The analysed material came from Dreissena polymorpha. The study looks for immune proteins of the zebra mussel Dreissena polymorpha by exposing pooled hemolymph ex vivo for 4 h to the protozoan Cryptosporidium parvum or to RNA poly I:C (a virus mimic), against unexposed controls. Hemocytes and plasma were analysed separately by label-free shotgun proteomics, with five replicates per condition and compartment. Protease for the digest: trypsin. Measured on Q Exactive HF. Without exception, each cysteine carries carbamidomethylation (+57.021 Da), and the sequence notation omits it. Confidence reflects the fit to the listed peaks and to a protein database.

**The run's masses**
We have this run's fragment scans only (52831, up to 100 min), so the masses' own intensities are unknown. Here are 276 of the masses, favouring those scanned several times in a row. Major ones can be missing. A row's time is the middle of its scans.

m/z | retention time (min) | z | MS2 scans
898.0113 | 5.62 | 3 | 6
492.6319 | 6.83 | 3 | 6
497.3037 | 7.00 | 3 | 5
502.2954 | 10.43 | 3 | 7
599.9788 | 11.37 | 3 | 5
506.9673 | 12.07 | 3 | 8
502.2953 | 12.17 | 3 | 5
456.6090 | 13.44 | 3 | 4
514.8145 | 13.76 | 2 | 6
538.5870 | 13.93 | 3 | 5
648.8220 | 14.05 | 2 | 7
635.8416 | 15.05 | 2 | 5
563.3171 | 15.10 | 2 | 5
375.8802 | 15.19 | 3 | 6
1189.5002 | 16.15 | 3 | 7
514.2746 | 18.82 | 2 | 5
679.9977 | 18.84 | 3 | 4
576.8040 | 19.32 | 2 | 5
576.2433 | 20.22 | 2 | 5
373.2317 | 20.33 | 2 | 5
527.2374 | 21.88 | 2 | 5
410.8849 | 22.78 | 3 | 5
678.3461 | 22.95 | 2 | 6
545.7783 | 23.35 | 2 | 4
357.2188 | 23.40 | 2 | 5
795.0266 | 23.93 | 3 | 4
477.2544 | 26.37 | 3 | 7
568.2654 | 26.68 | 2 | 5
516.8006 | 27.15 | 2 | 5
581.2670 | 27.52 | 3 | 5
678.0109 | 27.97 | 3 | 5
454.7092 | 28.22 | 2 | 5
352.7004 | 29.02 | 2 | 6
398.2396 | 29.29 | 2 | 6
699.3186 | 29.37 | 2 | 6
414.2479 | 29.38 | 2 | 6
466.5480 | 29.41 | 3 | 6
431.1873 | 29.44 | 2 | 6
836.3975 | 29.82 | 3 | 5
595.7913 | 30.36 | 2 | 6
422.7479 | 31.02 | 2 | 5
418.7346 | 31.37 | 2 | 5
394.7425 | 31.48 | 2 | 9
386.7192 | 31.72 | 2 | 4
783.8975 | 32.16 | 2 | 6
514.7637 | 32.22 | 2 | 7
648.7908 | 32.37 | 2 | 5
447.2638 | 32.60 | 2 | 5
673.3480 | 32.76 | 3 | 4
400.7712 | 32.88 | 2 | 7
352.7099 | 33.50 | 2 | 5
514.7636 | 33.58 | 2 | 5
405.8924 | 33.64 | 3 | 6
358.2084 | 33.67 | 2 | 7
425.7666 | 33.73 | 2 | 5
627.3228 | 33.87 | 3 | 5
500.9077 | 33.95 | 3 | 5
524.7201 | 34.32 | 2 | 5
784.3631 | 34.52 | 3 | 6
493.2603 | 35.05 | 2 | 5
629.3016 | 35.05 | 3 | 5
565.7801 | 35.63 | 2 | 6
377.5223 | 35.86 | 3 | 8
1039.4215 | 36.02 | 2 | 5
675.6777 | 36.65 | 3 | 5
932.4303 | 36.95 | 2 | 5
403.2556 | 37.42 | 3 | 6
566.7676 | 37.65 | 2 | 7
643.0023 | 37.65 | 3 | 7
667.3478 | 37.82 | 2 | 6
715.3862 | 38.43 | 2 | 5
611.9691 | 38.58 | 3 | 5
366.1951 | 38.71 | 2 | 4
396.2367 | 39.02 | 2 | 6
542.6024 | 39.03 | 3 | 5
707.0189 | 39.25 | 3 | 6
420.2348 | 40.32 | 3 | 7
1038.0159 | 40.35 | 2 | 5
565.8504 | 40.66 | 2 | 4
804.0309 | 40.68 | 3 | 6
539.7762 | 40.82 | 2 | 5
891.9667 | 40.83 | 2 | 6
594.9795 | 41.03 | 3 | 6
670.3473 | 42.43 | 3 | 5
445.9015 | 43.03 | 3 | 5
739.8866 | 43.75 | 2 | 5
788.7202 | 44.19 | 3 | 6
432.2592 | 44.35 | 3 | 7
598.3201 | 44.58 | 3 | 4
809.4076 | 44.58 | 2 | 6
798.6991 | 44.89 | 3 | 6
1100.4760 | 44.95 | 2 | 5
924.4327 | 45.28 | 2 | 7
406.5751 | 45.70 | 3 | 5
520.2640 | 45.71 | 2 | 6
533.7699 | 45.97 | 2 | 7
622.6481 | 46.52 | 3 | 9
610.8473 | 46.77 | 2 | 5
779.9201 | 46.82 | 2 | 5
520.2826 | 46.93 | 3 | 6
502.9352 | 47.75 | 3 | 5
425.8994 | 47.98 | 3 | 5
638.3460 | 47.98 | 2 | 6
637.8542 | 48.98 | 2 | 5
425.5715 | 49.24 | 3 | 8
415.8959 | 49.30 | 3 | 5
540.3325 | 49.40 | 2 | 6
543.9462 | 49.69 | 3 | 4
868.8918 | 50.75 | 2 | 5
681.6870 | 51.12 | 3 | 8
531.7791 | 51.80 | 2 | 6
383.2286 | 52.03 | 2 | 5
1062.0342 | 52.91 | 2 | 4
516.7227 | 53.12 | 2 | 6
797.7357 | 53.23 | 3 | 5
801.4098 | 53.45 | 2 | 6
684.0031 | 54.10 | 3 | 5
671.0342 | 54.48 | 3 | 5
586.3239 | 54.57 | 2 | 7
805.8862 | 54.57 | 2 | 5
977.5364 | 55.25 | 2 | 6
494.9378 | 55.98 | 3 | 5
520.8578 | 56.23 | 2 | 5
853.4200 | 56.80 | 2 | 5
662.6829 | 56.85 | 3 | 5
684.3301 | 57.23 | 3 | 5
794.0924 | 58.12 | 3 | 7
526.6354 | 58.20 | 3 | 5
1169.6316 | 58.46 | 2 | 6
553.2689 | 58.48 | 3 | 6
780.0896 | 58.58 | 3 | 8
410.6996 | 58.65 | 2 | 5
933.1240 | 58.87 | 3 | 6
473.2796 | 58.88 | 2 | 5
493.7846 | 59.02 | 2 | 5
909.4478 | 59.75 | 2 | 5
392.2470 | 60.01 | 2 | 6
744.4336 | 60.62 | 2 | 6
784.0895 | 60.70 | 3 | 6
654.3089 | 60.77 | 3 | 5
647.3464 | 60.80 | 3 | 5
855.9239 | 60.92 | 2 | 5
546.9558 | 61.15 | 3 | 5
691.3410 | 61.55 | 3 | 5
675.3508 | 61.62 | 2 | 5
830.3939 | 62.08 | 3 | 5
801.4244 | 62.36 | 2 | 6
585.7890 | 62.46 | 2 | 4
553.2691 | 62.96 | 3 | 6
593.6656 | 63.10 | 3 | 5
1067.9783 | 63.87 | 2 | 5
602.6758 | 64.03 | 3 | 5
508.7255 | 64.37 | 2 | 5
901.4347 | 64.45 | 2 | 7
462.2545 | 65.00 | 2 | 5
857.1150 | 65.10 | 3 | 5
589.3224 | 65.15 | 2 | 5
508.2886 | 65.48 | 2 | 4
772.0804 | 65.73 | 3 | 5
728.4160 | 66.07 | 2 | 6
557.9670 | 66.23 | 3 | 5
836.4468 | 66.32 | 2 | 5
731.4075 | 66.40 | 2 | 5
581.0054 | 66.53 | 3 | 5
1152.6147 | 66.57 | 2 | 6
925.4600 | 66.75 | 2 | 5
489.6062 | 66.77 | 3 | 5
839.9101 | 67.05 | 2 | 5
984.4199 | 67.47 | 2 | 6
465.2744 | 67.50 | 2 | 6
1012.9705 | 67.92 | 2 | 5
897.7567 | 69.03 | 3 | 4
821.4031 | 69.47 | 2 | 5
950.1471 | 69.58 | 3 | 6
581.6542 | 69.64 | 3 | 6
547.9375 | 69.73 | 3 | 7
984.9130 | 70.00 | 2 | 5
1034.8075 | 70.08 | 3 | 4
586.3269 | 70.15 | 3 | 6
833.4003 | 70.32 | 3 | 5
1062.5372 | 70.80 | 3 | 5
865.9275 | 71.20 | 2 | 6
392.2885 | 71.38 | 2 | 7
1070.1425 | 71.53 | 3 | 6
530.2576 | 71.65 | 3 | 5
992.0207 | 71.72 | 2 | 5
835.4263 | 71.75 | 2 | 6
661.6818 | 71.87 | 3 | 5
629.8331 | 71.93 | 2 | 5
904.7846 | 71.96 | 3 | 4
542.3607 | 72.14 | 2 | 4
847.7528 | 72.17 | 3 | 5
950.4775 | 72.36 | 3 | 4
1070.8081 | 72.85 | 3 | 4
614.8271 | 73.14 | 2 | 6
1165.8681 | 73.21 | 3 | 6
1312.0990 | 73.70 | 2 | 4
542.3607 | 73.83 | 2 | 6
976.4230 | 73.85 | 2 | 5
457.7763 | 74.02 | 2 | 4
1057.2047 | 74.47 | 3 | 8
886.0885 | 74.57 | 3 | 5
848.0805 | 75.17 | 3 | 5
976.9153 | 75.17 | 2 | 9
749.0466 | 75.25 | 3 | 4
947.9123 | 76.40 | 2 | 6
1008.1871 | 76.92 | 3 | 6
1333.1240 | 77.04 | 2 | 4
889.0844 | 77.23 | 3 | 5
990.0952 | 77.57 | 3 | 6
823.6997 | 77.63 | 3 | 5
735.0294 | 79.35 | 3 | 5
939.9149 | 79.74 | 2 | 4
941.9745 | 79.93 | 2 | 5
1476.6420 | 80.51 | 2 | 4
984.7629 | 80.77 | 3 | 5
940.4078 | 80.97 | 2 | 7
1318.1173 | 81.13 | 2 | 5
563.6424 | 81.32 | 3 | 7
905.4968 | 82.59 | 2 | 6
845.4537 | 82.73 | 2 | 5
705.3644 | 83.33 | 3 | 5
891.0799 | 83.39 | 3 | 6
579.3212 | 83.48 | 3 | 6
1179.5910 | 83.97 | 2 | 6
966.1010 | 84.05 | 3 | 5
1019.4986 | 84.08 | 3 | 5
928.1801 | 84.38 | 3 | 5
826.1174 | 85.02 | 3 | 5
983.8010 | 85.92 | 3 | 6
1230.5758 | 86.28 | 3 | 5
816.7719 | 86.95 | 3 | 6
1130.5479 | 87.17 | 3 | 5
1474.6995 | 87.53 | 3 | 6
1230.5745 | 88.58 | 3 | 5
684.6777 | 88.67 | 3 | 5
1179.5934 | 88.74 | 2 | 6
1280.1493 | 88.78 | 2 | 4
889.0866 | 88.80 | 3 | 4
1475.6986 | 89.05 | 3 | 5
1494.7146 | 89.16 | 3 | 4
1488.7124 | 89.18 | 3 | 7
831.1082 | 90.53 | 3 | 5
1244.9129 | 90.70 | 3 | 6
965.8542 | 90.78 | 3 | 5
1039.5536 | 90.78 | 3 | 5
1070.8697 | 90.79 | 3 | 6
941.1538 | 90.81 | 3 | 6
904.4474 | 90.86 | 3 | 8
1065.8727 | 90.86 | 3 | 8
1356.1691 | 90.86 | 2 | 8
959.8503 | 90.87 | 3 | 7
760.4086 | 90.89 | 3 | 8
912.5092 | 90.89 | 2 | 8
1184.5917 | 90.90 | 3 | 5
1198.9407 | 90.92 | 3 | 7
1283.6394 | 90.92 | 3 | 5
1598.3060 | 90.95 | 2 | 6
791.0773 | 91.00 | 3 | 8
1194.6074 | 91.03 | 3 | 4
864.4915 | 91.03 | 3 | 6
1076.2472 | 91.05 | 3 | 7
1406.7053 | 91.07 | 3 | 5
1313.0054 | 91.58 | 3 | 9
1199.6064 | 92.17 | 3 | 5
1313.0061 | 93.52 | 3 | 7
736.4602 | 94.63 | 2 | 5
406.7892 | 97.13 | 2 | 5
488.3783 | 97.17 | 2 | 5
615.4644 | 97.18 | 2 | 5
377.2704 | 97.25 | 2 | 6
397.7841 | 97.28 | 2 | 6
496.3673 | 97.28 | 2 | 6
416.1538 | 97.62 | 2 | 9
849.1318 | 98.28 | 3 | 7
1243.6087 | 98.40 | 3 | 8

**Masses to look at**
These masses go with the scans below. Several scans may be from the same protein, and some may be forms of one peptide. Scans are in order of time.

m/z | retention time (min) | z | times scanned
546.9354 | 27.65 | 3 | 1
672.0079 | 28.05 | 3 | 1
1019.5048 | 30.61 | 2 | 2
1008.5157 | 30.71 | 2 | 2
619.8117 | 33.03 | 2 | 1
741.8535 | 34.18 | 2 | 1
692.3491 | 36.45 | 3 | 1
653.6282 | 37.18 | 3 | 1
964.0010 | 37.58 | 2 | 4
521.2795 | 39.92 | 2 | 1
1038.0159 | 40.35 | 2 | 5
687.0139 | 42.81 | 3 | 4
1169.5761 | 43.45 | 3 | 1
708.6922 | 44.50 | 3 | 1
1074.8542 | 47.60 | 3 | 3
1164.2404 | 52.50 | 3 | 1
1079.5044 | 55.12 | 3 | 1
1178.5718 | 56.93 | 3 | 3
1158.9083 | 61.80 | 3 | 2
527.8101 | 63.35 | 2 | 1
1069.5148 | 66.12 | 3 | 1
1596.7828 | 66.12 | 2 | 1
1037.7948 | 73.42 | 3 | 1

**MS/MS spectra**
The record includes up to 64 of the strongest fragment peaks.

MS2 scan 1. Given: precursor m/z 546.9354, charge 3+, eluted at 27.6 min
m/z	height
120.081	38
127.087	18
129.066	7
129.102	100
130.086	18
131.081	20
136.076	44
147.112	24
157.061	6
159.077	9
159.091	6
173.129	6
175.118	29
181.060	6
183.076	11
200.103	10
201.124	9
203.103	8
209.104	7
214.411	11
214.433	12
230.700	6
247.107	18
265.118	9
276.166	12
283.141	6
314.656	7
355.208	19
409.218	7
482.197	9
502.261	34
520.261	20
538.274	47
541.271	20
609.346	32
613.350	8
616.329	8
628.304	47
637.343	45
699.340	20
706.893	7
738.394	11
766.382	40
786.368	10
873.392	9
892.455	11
Best candidate: RFFSVESSASGEHAK - 99%
Peak identities: 129.102 [y1-H2O], 538.274 [b4], 628.304 [y6], 637.343 [b5], 766.382 [b6], 120.081 [F immonium], 609.346 [a5], 147.112 [y1], 520.261 [b4-H2O], 699.340 [y7], 131.081 [int. SA-CO], 541.271 [y5], 355.208 [y3], 130.086 [y1-NH3], 738.394 [a6], 786.368 [y8], 201.124 [y2-NH3], 873.392 [y9], 159.077 [int. SA], 209.104 [int. HA], 314.656 [y6++]

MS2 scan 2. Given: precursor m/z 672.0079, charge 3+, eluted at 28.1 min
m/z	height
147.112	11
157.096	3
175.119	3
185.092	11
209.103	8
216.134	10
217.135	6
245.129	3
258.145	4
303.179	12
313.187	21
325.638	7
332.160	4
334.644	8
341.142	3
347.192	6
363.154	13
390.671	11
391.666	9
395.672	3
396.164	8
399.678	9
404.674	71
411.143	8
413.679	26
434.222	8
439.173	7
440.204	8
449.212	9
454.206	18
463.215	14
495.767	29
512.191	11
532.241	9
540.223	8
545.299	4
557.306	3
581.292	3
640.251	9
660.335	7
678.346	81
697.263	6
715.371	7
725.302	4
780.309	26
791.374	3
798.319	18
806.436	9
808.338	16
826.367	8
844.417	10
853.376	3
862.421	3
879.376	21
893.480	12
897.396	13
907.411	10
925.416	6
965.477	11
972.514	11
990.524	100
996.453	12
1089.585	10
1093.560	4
Best candidate: M(+15.99)AT(-18.01)HTQGTVVPSKPFSAEK - 50%; else M(+15.99)ATHT(-18.01)QGTVVPSKPFSAEK - 35%; else something else - 15%
Peak identities, assuming the first: 990.524 [y9], 678.346 [y6], 404.674 [b8-H2O++], 495.767 [y9++], 413.679 [b8++], 313.187 [int. PSK], 454.206 [b9-H2O++], 808.338 [b8-H2O], 463.215 [b9++], 363.154 [b7++], 893.480 [y8], 185.092 [int. PS], 147.112 [y1], 972.514 [y9-H2O], 1089.585 [y10], 216.134 [int. SK], 907.411 [b9-H2O], 532.241 [int. PFSAE], 806.436 [y7], 434.222 [y4], 209.103 [y4-NH3++], 334.644 [b6++], 540.223 [b5], 439.173 [b4], 660.335 [y6-H2O], 325.638 [b6-H2O++], 925.416 [b9], 347.192 [y3], 217.135 [int. PF-CO], 258.145 [y2-H2O], 725.302 [b7], 332.160 [int. PFS], 545.299 [y10++], 245.129 [int. PF], 581.292 [y5], 557.306 [int. PSKPF], 157.096 [int. PS-CO]

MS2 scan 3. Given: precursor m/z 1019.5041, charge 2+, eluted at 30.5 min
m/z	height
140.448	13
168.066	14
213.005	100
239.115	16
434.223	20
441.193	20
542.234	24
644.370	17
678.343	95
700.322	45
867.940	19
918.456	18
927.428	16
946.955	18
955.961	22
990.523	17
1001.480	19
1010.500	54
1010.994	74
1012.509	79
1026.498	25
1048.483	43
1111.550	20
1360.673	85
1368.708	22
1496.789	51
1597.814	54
Best candidate: unidentified

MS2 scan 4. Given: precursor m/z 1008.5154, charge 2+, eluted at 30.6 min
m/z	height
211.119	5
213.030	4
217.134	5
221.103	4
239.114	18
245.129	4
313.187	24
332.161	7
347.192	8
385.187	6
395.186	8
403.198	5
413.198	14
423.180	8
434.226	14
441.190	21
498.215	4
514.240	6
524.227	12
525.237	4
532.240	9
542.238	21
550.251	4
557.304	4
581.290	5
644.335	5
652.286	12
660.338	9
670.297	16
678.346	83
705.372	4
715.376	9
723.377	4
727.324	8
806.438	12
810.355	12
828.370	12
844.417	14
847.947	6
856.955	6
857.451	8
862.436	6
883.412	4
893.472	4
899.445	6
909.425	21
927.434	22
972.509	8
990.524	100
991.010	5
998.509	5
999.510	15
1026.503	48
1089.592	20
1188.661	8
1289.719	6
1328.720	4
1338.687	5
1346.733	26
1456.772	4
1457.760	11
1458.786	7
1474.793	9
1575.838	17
Best candidate: MATHTQGTVVPSKPFSAEK - 99%
Peak identities: 990.524 [y9], 678.346 [y6], 1026.503 [b10], 1346.733 [y13], 313.187 [int. PSK], 927.434 [b9], 542.238 [b5], 909.425 [b9-H2O], 441.190 [b4], 1089.592 [y10], 239.114 [int. TH], 1575.838 [y15], 670.297 [b6], 999.510 [p-H2O++], 413.198 [a4], 434.226 [y4], 828.370 [b8], 810.355 [b8-H2O], 652.286 [b6-H2O], 806.438 [y7], 524.227 [b5-H2O], 1457.760 [y14-NH3], 532.240 [int. PFSAE], 660.338 [y6-H2O], 1474.793 [y14], 727.324 [b7], 1188.661 [y11], 857.451 [y16++ iso1], 972.509 [y9-H2O], 347.192 [y3], 423.180 [b4-H2O], 332.161 [int. PFS], 847.947 [y16-H2O++], 514.240 [a5], 856.955 [y16++], 899.445 [a9], 862.436 [b17-NH3++], 1289.719 [y12], 211.119 [int. TH-CO], 998.509 [a10], 403.198 [int. PFSA], 1338.687 [b13], 217.134 [int. PF-CO], 581.290 [y5], 245.129 [int. PF], 893.472 [y8], 557.304 [int. PSKPF], 221.103 [int. TH-H2O], 1328.720 [y13-H2O], 1456.772 [y14-H2O]

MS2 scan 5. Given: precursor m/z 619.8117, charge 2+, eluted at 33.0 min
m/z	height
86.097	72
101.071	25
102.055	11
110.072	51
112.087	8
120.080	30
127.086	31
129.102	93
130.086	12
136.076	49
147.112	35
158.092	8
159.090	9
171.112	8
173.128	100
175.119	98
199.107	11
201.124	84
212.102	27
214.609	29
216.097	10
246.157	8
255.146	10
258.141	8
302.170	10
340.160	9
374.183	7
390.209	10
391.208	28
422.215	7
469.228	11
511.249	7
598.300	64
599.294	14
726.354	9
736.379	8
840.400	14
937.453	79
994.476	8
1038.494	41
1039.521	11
Best candidate: TVTPNQPYYR - 99%
Peak identities: 173.128 [a2], 175.119 [y1], 201.124 [b2], 937.453 [y7], 598.300 [y4], 136.076 [Y immonium], 1038.494 [y8], 212.102 [int. PN], 101.071 [Q immonium], 840.400 [y6], 469.228 [y7++], 199.107 [int. TP], 302.170 [b3], 726.354 [y5], 340.160 [int. PNQ], 171.112 [int. TP-CO], 158.092 [y1-NH3], 112.087 [R-NH3 immonium], 511.249 [y8-NH3++]

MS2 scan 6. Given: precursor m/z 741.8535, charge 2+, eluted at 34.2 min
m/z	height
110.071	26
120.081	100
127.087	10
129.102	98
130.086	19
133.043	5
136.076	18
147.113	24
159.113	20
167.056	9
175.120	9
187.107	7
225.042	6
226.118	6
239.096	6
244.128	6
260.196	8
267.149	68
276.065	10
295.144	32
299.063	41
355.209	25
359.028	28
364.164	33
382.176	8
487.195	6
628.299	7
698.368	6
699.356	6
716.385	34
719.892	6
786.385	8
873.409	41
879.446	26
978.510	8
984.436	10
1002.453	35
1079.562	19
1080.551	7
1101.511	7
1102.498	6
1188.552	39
Compared with scan 1, this peptide measures about 156.09 Da lighter. The peaks in common include scan 1's y1, y3, y6, y7, y8 and y9. Moved by the same mass: scan 1's b4 to 382.176 (b3 here).
Best candidate: FFSVESSASGEHAK - 90%
Peak identities: 120.081 [F immonium], 129.102 [y1-H2O], 267.149 [a2], 873.409 [y9], 1188.552 [y12], 1002.453 [y10], 364.164 [b3-H2O], 295.144 [b2], 110.071 [H immonium], 355.209 [y3], 147.113 [y1], 159.113 [int. SV-CO], 130.086 [y1-NH3], 984.436 [y10-H2O], 382.176 [b3], 786.385 [y8], 628.299 [y6], 1101.511 [y11], 187.107 [int. SV], 699.356 [y7]

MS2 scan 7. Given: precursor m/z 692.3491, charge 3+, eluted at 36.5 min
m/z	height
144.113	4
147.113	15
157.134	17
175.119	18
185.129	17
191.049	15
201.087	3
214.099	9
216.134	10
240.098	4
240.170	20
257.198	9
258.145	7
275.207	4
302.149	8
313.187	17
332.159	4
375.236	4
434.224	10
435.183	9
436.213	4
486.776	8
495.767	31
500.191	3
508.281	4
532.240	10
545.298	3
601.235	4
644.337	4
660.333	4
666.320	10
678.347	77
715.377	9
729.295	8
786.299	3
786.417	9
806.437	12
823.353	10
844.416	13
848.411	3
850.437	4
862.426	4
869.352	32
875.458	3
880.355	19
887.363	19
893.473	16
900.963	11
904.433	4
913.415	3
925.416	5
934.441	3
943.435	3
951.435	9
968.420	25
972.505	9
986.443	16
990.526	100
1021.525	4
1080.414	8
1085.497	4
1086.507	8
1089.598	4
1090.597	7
Against scan 4, this peptide measures about 59.01 Da heavier. Recurring here: that scan's y4, y6, y7, y8, y9 and y10. Shifted by that mass: that scan's b4 to 500.191, b5 to 601.235, b6 to 729.295, b8 to 887.363, b9 to 986.443.
Best candidate: (+43.01)-M(+15.99)ATHTQGTVVPSKPFSAEK - 85%; else something else - 15%
Peak identities: 990.526 [y9], 678.347 [y6], 869.352 [b8-H2O], 495.767 [y9++], 968.420 [b9-H2O], 887.363 [b8], 313.187 [int. PSK], 986.443 [b9], 893.473 [y8], 147.113 [y1], 191.049 [b1], 806.437 [y7], 532.240 [int. PFSAE], 216.134 [int. SK], 434.224 [y4], 435.183 [b8-H2O++], 972.505 [y9-H2O], 729.295 [b6], 258.145 [y2-H2O], 1085.497 [b10], 332.159 [int. PFS], 660.333 [y6-H2O], 1089.598 [y10], 601.235 [b5], 644.337 [int. PSKPFS], 545.298 [y10++], 875.458 [y8-H2O], 201.087 [int. AE], 500.191 [b4]

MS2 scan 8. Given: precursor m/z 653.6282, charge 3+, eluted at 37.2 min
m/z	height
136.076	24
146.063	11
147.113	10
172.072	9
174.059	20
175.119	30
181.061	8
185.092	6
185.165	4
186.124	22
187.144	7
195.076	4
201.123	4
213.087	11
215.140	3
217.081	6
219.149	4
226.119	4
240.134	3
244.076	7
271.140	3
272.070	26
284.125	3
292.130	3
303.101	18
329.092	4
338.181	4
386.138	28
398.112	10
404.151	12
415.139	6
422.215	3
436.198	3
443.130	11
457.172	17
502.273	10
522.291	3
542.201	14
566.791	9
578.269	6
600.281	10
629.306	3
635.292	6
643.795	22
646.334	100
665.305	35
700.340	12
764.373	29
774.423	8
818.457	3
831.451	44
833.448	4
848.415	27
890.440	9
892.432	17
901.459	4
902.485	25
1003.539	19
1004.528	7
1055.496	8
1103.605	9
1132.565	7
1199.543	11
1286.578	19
Best candidate: ECGNVLSGSYQVSCKDR - 99%
Peak identities: 665.305 [y5], 175.119 [y1], 764.373 [y6], 272.070 [b2-H2O], 136.076 [Y immonium], 643.795 [y11++], 1286.578 [y11], 892.432 [y7], 542.201 [b5-H2O], 700.340 [y12++], 1199.543 [y10], 443.130 [b4-H2O], 600.281 [y10++], 1055.496 [y8], 578.269 [y4], 635.292 [y11-NH3++], 329.092 [b3-H2O], 271.140 [int. GNV]

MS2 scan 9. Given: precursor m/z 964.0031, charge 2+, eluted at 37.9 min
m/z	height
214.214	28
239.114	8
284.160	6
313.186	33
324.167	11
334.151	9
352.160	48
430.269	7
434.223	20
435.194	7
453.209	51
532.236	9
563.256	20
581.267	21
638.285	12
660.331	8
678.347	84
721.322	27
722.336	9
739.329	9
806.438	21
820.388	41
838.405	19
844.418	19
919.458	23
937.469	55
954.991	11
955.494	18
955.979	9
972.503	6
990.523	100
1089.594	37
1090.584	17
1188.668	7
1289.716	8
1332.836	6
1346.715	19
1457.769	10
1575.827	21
Compared with scan 4, this peptide measures about 89.02 Da lighter. The peaks in common include scan 4's y4, y6, y7, y9, y10, y11, y12 and y15. Shifted by that mass: that scan's b4 to 352.160 (b3 here), b5 to 453.209 (b4 here), b6 to 581.267 (b5 here), b7 to 638.285 (b6 here), b8 to 739.329 (b7 here).
Best candidate: (+42.01)-ATHTQGTVVPSKPFSAEK - 99%
Peak identities: 990.523 [y9], 678.347 [y6], 937.469 [b9], 453.209 [b4], 352.160 [b3], 820.388 [b8-H2O], 1089.594 [y10], 313.186 [int. PSK], 721.322 [b7-H2O], 919.458 [b9-H2O], 806.438 [y7], 581.267 [b5], 1575.827 [y15], 563.256 [b5-H2O], 434.223 [y4], 1346.715 [b13], 838.405 [b8], 955.494 [p-NH3++], 638.285 [b6], 324.167 [a3], 954.991 [p-H2O++], 1457.769 [y14-NH3], 532.236 [int. PFSAE], 739.329 [b7], 334.151 [b3-H2O], 660.331 [y6-H2O], 1289.716 [y12], 239.114 [int. TH], 1188.668 [y11], 435.194 [b4-H2O], 972.503 [y9-H2O], 284.160 [int. VPS]

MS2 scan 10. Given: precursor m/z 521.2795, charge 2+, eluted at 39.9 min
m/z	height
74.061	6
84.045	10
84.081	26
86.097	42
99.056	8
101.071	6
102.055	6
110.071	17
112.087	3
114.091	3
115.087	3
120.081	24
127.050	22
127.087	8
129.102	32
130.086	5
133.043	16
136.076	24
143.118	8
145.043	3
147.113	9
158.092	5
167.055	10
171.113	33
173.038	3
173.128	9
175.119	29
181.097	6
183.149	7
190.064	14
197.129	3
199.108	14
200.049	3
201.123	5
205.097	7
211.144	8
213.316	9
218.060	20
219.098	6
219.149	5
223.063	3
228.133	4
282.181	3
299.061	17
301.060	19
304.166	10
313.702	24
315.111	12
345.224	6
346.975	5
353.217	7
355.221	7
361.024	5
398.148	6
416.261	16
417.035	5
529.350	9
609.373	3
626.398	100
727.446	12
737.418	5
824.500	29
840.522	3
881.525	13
Best candidate: CGPTPLAAVR - 99%
Peak identities: 626.398 [y6], 86.097 [L/I immonium], 171.113 [int. AV], 175.119 [y1], 824.500 [y8], 313.702 [y6++], 218.060 [b2], 416.261 [y4], 133.043 [a1], 199.108 [int. PT], 190.064 [a2], 881.525 [y9], 727.446 [y7], 315.111 [b3], 529.350 [y5], 143.118 [int. AV-CO], 211.144 [int. PL], 353.217 [int. PLAA], 355.221 [y7-H2O++], 183.149 [int. PL-CO], 74.061 [T immonium], 181.097 [int. PT-H2O], 345.224 [y3], 398.148 [b4-H2O], 158.092 [y1-NH3], 282.181 [int. PLA], 112.087 [R-NH3 immonium], 200.049 [b2-H2O], 609.373 [y6-NH3]

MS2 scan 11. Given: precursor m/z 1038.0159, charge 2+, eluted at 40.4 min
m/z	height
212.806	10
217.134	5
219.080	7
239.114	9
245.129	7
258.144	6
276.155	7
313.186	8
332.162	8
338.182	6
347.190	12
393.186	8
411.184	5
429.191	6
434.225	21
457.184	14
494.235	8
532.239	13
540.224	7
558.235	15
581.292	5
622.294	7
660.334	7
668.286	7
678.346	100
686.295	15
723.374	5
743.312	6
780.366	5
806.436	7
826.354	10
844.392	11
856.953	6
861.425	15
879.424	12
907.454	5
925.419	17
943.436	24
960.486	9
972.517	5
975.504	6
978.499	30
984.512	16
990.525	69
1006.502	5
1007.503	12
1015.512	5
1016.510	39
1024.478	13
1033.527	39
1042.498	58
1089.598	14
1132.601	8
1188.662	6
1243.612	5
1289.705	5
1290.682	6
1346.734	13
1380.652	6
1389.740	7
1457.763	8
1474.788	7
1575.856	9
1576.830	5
Compared with scan 4, the neutral mass is about 59.00 Da heavier. Recurring here: scan 4's y3, y4, y5 and y6.
Best candidate: M(+15.99)ATHTQGTVVPSK(+43.01)PFSAEK - 85%; else something else - 15%
Peak identities: 678.346 [y6], 1042.498 [b10], 1016.510 [y9-NH3], 1033.527 [y9], 978.499 [b10-CH4SO], 943.436 [b9], 434.225 [y4], 925.419 [b9-H2O], 558.235 [b5], 686.295 [b6], 457.184 [b4], 1024.478 [b10-H2O], 532.239 [int. PFSAE], 347.190 [y3], 826.354 [b8-H2O], 239.114 [int. TH], 1132.601 [y10], 332.162 [int. PFS], 494.235 [b5-CH4SO], 393.186 [b4-CH4SO], 540.224 [b5-H2O], 276.155 [y2], 219.080 [b2], 660.334 [y6-H2O], 1389.740 [y13], 622.294 [b6-CH4SO], 245.129 [int. PF], 668.286 [b6-H2O], 429.191 [a4], 743.312 [b7], 1380.652 [b13-NH3], 258.144 [y2-H2O], 217.134 [int. PF-CO], 780.366 [b8-CH4SO], 581.292 [y5], 1015.512 [y9-H2O]

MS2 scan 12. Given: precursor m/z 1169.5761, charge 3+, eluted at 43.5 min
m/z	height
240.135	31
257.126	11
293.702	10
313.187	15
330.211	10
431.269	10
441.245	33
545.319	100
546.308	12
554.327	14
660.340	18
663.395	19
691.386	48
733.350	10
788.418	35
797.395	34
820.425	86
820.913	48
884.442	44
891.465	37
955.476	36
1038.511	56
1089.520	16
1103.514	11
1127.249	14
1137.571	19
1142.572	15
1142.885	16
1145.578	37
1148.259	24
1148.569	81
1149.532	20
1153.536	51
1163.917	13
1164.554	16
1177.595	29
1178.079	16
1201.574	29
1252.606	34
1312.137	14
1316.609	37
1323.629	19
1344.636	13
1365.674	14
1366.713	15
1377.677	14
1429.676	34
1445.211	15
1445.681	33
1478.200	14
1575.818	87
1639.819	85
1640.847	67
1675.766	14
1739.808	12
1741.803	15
Best candidate: LAQQLHEAM(+15.99)DGLGTEEKPIIDVM(+15.99)ASHDNKQR - 99%
Peak identities: 545.319 [y4], 1575.818 [y14-CH4SO], 820.425 [b7], 1639.819 [y14], 1038.511 [b9], 1153.536 [b10], 691.386 [b6], 884.442 [y7], 891.465 [b8], 1316.609 [y11], 955.476 [y8], 1429.676 [y12], 797.395 [y6], 1252.606 [y11-CH4SO], 441.245 [b4], 1201.574 [y10], 1177.595 [y21++], 663.395 [a6], 1137.571 [y10-CH4SO], 1323.629 [b12], 660.340 [y5], 313.187 [b3], 554.327 [b5], 1312.137 [b24++], 1163.917 [p-NH3+++], 1739.808 [b16], 257.126 [int. QQ], 431.269 [y3]

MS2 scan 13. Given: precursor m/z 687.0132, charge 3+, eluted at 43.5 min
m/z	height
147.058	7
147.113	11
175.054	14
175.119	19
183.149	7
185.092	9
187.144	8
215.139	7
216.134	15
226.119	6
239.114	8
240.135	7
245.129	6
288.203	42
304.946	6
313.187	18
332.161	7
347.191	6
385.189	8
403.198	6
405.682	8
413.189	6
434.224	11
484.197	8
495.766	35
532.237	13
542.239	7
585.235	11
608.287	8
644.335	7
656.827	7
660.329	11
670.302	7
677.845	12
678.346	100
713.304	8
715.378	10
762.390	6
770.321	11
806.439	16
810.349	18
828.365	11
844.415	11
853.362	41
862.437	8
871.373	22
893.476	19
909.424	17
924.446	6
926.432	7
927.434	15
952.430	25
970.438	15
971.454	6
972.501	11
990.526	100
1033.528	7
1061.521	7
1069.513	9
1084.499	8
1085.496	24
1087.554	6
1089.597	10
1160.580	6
Relative to scan 11, this peptide measures about 16.00 Da lighter. The peaks in common include scan 11's y3, y4 and y6.
Best candidate: (+43.01)-MATHTQGTVVPSKPFSAEK - 85%; else something else - 15%
Peak identities: 990.526 [y9], 678.346 [y6], 853.362 [b8-H2O], 495.766 [y9++], 952.430 [b9-H2O], 871.373 [b8], 893.476 [y8], 313.187 [int. PSK], 806.439 [y7], 970.438 [b9], 216.134 [int. SK], 175.054 [b1], 532.237 [int. PFSAE], 434.224 [y4], 660.329 [y6-H2O], 972.501 [y9-H2O], 770.321 [b7], 147.113 [y1], 1089.597 [y10], 1069.513 [b10], 185.092 [int. PS], 484.197 [b4], 239.114 [int. TH], 713.304 [b6], 147.058 [a1], 332.161 [int. PFS], 403.198 [int. PFSA], 347.191 [y3], 245.129 [int. PF]

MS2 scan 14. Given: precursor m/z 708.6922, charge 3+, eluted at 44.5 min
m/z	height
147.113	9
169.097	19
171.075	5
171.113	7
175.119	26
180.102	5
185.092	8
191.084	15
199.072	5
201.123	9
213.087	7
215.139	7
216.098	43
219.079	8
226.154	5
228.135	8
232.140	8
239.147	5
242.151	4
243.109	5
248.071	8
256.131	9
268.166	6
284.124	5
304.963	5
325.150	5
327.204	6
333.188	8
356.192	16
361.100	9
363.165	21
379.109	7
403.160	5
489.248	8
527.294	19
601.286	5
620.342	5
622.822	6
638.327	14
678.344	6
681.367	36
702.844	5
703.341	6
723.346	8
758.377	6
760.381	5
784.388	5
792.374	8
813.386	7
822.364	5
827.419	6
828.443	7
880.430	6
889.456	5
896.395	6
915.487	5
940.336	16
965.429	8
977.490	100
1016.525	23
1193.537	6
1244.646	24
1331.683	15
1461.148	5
Best candidate: TNFAVLM(+15.99)SPAVPTTAHAHSR - 90%
Peak identities: 977.490 [b9], 216.098 [b2], 175.119 [y1], 1244.646 [b12], 363.165 [b3], 1331.683 [y13], 256.131 [int. SPA], 489.248 [y9++], 268.166 [int. PAV], 678.344 [y6], 622.822 [y12++], 880.430 [b8], 199.072 [b2-NH3]

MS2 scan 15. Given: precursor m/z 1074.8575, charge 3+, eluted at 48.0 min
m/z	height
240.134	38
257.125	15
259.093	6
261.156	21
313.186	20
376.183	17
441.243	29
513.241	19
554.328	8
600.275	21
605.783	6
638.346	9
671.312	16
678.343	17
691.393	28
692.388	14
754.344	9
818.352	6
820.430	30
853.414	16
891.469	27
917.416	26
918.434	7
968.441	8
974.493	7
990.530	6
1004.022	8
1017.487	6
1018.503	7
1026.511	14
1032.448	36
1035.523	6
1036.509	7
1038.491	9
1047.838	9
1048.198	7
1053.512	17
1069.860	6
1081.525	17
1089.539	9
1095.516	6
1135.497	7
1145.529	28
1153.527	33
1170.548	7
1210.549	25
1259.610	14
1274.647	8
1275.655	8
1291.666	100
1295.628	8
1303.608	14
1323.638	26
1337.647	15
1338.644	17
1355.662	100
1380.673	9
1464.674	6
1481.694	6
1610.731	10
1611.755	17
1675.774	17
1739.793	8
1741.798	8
Against scan 12, this peptide measures about 284.16 Da lighter. Shared peaks include that scan's b5, b6, b7, b8, b9, b10, b12 and b16. Moved by the same mass: scan 12's y4 to 261.156 (y2 here), y5 to 376.183 (y3 here), y6 to 513.241 (y4 here), y7 to 600.275 (y5 here), y8 to 671.312 (y6 here).
Best candidate: LAQQLHEAM(+15.99)DGLGTEEKPIIDVM(+15.99)ASHDNK - 99%
Peak identities: 1291.666 [y12-CH4SO], 1355.662 [y12], 1032.448 [y9], 1153.527 [b10], 820.430 [b7], 441.243 [b4], 1145.529 [y10], 691.393 [b6], 891.469 [b8], 917.416 [y8], 1323.638 [b12], 1210.549 [b11], 600.275 [y5], 261.156 [y2], 313.186 [b3], 513.241 [y4], 1338.644 [y12-NH3], 1081.525 [y10-CH4SO], 678.343 [y12++], 376.183 [y3], 853.414 [y8-CH4SO], 671.312 [y6], 257.125 [y4++], 1337.647 [y12-H2O], 1303.608 [b24-NH3++], 1026.511 [y19-H2O++], 1610.731 [b15], 1089.539 [b10-CH4SO], 1038.491 [b9], 754.344 [y7-CH4SO], 1380.673 [b13], 1739.793 [b16], 554.328 [b5], 968.441 [y9-CH4SO], 1481.694 [b14], 1464.674 [b14-NH3], 818.352 [y7], 1035.523 [y19++], 259.093 [int. EE], 605.783 [b11++]

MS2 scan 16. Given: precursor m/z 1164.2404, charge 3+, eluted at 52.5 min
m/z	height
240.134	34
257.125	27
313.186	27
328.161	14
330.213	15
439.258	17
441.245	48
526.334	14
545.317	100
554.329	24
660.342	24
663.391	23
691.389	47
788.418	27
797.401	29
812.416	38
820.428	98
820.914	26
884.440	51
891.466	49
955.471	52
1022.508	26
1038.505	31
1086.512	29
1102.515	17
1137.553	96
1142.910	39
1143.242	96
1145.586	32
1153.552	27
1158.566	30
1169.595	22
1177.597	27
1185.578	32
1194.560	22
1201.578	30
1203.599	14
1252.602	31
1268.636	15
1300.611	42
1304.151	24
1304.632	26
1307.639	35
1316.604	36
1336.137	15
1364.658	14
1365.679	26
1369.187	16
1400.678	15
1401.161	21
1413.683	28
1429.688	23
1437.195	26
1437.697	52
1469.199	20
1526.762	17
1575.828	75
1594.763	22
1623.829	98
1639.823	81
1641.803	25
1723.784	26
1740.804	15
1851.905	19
Compared with scan 12, the neutral mass is about 16.01 Da lighter. The peaks in common include that scan's y6, y7, y8, y10, y11, y12, y14 and y21++. Shifted by that mass, divided by the ion's charge: scan 12's b9 to 1022.508, b10 to 1137.553, b12 to 1307.639, b16 to 1723.784, b24++ to 1304.151.
Best candidate: LAQQLHEAMDGLGTEEKPIIDVM(+15.99)ASHDNKQR - 98%
Peak identities: 545.317 [y4], 820.428 [b7], 1137.553 [b10], 1143.242 [p-CH4SO+++ iso1], 1639.823 [y14], 1575.828 [y14-CH4SO], 955.471 [y8], 1437.697 [y26-CH4SO++ iso1], 884.440 [y7], 891.466 [b8], 441.245 [b4], 691.389 [b6], 1300.611 [y23++], 1142.910 [p-CH4SO+++], 1316.604 [y11], 1307.639 [b12], 1145.586 [b21++], 1038.505 [y9-CH4SO], 1252.602 [y11-CH4SO], 1158.566 [p-NH3+++], 1201.578 [y10], 797.401 [y6], 257.125 [int. QQ], 1177.597 [y21++], 313.186 [b3], 1437.195 [y26-CH4SO++], 1723.784 [b16], 1022.508 [b9], 660.342 [y5], 1304.151 [b24++], 554.329 [b5], 1429.688 [y12], 663.391 [a6], 1594.763 [b15], 1194.560 [b11], 1469.199 [y26++], 1851.905 [b17], 439.258 [int. PIID], 1102.515 [y9], 1336.137 [y24++], 1268.636 [b23++], 1400.678 [y25++], 526.334 [a5], 1364.658 [b13], 328.161 [int. AQQ]

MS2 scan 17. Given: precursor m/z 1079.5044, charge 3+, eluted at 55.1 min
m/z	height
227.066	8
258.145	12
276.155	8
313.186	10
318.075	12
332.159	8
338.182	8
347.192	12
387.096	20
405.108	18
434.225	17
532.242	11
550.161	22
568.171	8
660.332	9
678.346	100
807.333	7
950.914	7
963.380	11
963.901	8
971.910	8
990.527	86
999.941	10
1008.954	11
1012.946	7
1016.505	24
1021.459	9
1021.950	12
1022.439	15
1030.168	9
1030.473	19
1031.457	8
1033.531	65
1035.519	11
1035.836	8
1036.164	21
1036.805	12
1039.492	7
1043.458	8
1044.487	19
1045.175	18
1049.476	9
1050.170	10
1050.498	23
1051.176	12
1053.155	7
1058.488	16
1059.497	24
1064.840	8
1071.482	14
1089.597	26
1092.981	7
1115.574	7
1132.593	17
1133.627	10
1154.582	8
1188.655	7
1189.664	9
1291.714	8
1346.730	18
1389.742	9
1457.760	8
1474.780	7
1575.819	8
Compared with scan 9, this peptide measures about 1309.50 Da heavier. The peaks in common include scan 9's y4, y6, y9, y10, y11 and y15.
Best candidate: (+42.01)-MCDSYKEHKMATHTQGTVVPSKPFSAEK - 90%
Peak identities: 678.346 [y6], 990.527 [y9], 1089.597 [y10], 1346.730 [y13], 1132.593 [y21-NH3++], 434.225 [y4], 258.145 [y2-H2O], 347.192 [y3], 532.242 [int. PFSAE], 313.186 [int. PSK], 660.332 [y6-H2O], 1189.664 [y11 iso1], 332.159 [int. PFS], 1457.760 [y14-NH3], 1575.819 [y15], 276.155 [y2], 1474.780 [y14], 1188.655 [y11]

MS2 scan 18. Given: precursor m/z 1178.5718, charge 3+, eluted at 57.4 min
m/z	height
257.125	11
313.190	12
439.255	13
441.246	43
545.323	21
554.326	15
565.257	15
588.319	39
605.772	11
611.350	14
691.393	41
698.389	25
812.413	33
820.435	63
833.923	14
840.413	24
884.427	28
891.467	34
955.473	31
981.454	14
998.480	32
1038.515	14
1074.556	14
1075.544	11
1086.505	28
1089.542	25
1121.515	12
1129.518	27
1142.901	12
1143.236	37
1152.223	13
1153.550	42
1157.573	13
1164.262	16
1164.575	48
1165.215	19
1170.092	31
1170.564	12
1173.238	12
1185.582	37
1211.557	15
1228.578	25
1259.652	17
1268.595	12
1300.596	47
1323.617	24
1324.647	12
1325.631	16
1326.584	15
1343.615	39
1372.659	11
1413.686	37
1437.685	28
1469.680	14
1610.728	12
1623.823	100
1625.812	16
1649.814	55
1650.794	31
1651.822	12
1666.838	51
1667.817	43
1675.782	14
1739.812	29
Best candidate: unknown

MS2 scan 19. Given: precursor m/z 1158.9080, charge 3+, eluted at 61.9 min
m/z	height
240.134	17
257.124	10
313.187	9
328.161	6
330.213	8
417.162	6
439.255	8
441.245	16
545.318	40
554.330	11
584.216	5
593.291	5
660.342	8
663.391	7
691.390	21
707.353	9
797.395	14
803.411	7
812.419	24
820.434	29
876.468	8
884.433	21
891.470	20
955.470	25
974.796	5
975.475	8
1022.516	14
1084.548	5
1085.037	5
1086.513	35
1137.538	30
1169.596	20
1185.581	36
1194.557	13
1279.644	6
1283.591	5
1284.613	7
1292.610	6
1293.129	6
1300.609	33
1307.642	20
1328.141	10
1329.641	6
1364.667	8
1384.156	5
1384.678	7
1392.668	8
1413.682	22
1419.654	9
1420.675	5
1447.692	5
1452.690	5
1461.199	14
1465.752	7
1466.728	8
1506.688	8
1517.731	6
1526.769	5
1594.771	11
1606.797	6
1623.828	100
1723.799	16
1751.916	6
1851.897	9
Relative to scan 16, this peptide measures about 16.00 Da lighter. The peaks in common include that scan's b13, b16, b17, y4, y5, y6, y7 and y8. Shifted by that mass: that scan's y9 to 1086.513, y10 to 1185.581, y11 to 1300.609, y12 to 1413.682, y14 to 1623.828.
Best candidate: LAQQLHEAMDGLGTEEKPIIDVMASHDNKQR - 99%
Peak identities: 1623.828 [y14], 545.318 [y4], 1185.581 [y10], 1086.513 [y9], 1300.609 [y11], 1137.538 [b10], 820.434 [b7], 955.470 [y8], 812.419 [y14++], 1413.682 [y12], 884.433 [y7], 691.390 [b6], 1169.596 [y21++], 891.470 [b8], 1307.642 [b12], 1723.799 [b16], 441.245 [b4], 1022.516 [b9], 1461.199 [y26++], 797.395 [y6], 1194.557 [b11], 554.330 [b5], 1328.141 [y24++], 257.124 [int. QQ], 1851.897 [b17], 313.187 [b3], 707.353 [y12++], 660.342 [y5], 1392.668 [y25++], 439.255 [int. PIID], 876.468 [y15++], 1364.667 [b13], 663.391 [a6], 803.411 [b7-NH3], 1279.644 [a12], 1751.916 [y15], 1517.731 [y27++], 328.161 [int. AQQ], 1606.797 [y14-NH3], 417.162 [int. GTEE], 1526.769 [y13], 1452.690 [y26-NH3++], 1447.692 [b14-H2O], 1384.156 [y25-NH3++], 1084.548 [y19++], 593.291 [y10++], 1283.591 [y11-NH3]

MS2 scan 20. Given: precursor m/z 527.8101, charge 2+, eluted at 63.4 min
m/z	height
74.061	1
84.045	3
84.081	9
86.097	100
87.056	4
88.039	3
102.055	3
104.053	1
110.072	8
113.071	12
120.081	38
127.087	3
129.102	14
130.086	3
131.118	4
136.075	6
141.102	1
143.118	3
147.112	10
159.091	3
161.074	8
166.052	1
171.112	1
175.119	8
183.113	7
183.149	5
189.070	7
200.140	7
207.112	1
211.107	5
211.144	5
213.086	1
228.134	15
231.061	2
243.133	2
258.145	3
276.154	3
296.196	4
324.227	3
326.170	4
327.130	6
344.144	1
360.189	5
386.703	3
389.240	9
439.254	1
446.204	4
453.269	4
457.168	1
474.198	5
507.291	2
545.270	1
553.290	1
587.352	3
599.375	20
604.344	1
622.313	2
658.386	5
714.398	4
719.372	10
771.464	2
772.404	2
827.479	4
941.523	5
Best candidate: INLDPILEK - 99%
Peak identities: 86.097 [L/I immonium], 599.375 [y5], 228.134 [b2], 129.102 [y1-H2O], 147.112 [y1], 84.081 [K-NH3 immonium], 389.240 [y3], 200.140 [a2], 211.107 [b2-NH3], 211.144 [int. PI], 183.149 [int. PI-CO], 941.523 [y8], 827.479 [y7], 87.056 [N immonium], 453.269 [int. PILE], 714.398 [y6], 326.170 [int. LDP], 84.045 [E-H2O immonium], 276.154 [y2], 130.086 [y1-NH3], 88.039 [D immonium], 258.145 [y2-H2O], 102.055 [E immonium], 324.227 [int. PIL], 243.133 [int. LE], 439.254 [int. LDPI], 213.086 [int. DP], 553.290 [b5]

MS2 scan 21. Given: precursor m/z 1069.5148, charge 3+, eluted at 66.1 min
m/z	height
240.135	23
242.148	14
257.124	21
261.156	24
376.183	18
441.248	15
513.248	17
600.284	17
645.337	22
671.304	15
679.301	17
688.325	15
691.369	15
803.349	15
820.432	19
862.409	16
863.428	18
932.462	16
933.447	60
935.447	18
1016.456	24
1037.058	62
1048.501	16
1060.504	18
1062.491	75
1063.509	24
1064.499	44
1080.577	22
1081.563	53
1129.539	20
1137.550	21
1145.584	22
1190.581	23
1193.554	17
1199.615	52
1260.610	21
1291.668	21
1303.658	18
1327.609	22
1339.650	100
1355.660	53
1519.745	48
Against scan 15, this peptide measures about 16.03 Da lighter. The peaks in common include scan 15's b4, b7, y2, y3, y4, y4++, y5 and y6. Shifted by that mass: that scan's y12 to 1339.650.
Best candidate: LAQQLHEAM(+15.99)DGLGTEEKPIIDVMASHDNK - 75%; else LAQQLHEAMDGLGTEEKPIIDVM(+15.99)ASHDNK - 10%; else LAQQLHEAMDGLGTEEKP(+15.99)IIDVMASHDNK - 5%
Peak identities, assuming the first: 1339.650 [y12], 933.447 [y17-H2O++], 1063.509 [p-H2O+++], 1016.456 [y9], 261.156 [y2], 257.124 [y4++], 1129.539 [y10], 820.432 [b7], 376.183 [y3], 863.428 [y15++], 600.284 [y5], 513.248 [y4], 671.304 [y6], 441.248 [b4]

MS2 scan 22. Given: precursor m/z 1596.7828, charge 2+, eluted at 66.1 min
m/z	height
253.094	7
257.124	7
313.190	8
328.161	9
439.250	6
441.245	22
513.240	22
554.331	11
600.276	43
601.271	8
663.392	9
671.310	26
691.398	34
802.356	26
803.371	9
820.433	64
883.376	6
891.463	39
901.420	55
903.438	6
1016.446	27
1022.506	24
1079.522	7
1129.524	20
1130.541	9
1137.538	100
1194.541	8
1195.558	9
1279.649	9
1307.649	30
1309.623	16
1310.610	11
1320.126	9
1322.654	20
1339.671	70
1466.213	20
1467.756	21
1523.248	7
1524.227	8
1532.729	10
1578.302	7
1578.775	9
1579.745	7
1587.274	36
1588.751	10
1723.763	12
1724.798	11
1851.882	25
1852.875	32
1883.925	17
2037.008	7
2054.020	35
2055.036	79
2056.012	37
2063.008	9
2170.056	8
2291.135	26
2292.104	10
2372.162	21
Best candidate: LAQQLHEAMDGLGTEEKPIIDVMASHDNK via the M+2 peak - 99%
Peak identities: 1137.538 [b10], 2055.036 [y19 iso1], 1339.671 [y12], 820.433 [b7], 901.420 [y8], 600.276 [y5], 891.463 [b8], 1587.274 [p-NH3++], 2054.020 [y19], 691.398 [b6], 1852.875 [b17 iso1], 1307.649 [b12], 1016.446 [y9], 671.310 [y6], 802.356 [y7], 1851.882 [b17], 1022.506 [b9], 441.245 [b4], 513.240 [y4], 2372.162 [b22-NH3], 1467.756 [y13], 1322.654 [y12-NH3], 1129.524 [y10], 1883.925 [y17], 1723.763 [b16], 1310.610 [y24-NH3++], 554.331 [b5], 1578.775 [y14-H2O], 1279.649 [a12], 328.161 [int. AQQ], 663.392 [a6], 1194.541 [b11], 313.190 [b3], 253.094 [int. HD], 2037.008 [y19-NH3], 257.124 [int. QQ]

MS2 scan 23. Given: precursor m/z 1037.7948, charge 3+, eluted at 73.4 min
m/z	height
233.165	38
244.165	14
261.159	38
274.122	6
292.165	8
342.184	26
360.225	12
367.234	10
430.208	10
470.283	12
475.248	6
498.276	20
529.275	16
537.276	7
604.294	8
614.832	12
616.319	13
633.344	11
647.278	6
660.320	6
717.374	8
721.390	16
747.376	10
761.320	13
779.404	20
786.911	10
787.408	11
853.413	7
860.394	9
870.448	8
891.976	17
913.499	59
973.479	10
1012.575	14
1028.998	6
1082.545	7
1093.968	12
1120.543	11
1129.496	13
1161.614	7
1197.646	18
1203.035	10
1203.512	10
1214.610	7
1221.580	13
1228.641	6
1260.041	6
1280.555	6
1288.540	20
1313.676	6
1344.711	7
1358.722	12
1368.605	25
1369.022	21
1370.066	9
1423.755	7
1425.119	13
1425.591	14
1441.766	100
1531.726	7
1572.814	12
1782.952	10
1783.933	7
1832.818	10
Best candidate: IFLCGNFADCESSDRVNETDIENFTR via the M+2 peak - 90%
Peak identities: 233.165 [a2], 261.159 [b2], 1288.540 [y22++], 779.404 [y6], 1129.496 [y19++], 1425.119 [y24++], 1093.968 [y18++], 747.376 [y12++], 1203.035 [y20++], 537.276 [y4], 660.320 [y11-H2O++], 1260.041 [y21++]

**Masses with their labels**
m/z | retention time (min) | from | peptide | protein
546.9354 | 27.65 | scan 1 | RFFSVESSASGEHAK | Uncharacterized protein (A0A9D4HLR2)
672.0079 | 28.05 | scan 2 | M(+15.99)AT(-18.01)HTQGTVVPSKPFSAEK (site uncertain) | Annexin (A0A9D4R6A9)
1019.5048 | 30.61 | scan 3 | no label | -
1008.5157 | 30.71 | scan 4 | MATHTQGTVVPSKPFSAEK | Annexin (A0A9D4R6A9)
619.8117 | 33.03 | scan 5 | TVTPNQPYYR | Protein tweety homolog (A0A9D4LRJ9)
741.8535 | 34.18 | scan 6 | FFSVESSASGEHAK | Uncharacterized protein (A0A9D4HLR2)
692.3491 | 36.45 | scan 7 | (+43.01)-M(+15.99)ATHTQGTVVPSKPFSAEK | Annexin (A0A9D4R6A9)
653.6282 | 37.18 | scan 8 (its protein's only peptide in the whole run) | ECGNVLSGSYQVSCKDR | Uncharacterized protein (A0A9D4EFC5) (rests on one peptide)
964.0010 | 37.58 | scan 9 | (+42.01)-ATHTQGTVVPSKPFSAEK | Annexin (A0A9D4R6A9)
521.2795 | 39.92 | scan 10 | CGPTPLAAVR | Transglutaminase-like domain-containing protein (A0A9D4EDV7)
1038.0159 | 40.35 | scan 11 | M(+15.99)ATHTQGTVVPSK(+43.01)PFSAEK | Annexin (A0A9D4R6A9)
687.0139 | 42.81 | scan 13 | (+43.01)-MATHTQGTVVPSKPFSAEK | Annexin (A0A9D4R6A9)
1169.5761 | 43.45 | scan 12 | LAQQLHEAM(+15.99)DGLGTEEKPIIDVM(+15.99)ASHDNKQR | Annexin (A0A9D4R6A9)
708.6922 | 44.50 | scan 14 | TNFAVLM(+15.99)SPAVPTTAHAHSR | Uncharacterized protein (A0A9D4HLR2)
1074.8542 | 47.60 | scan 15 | LAQQLHEAM(+15.99)DGLGTEEKPIIDVM(+15.99)ASHDNK | Annexin (A0A9D4R6A9)
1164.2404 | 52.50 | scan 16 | LAQQLHEAMDGLGTEEKPIIDVM(+15.99)ASHDNKQR | Annexin (A0A9D4R6A9)
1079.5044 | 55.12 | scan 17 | (+42.01)-MCDSYKEHKMATHTQGTVVPSKPFSAEK | Annexin (A0A9D4R6A9)
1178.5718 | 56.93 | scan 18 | no label | -
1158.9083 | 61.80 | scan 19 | LAQQLHEAMDGLGTEEKPIIDVMASHDNKQR | Annexin (A0A9D4R6A9)
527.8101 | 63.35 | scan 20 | INLDPILEK | Protein tweety homolog (A0A9D4LRJ9)
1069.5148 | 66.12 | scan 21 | LAQQLHEAM(+15.99)DGLGTEEKPIIDVMASHDNK (site uncertain) | Annexin (A0A9D4R6A9)
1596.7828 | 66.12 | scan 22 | LAQQLHEAMDGLGTEEKPIIDVMASHDNK via the M+2 peak | Annexin (A0A9D4R6A9)
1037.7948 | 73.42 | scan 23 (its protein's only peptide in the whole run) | IFLCGNFADCESSDRVNETDIENFTR via the M+2 peak | Uncharacterized protein (A0A9D4EFC5) (rests on one peptide)

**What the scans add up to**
- Scans 1, 6 and 14: 3 peptides of Uncharacterized protein (DPMN_050942, A0A9D4HLR2). These scans cover residues 764-783 and 1039-1053 of its 1067 residues.
- Scans 2, 4, 7, 9, 11, 12, 13, 15, 16, 17, 19, 21 and 22: 5 peptides of Annexin (DPMN_098065, A0A9D4R6A9). These scans cover residues 1-59 of its 328 residues.
- Scans 5 and 20: 2 peptides of Protein tweety homolog (DPMN_024513, A0A9D4LRJ9). These scans cover residues 2-11 and 202-210 of its 520 residues.
- Scans 8 and 23: 2 peptides of Uncharacterized protein (DPMN_179924, A0A9D4EFC5). These scans cover residues 62-104 of its 154 residues.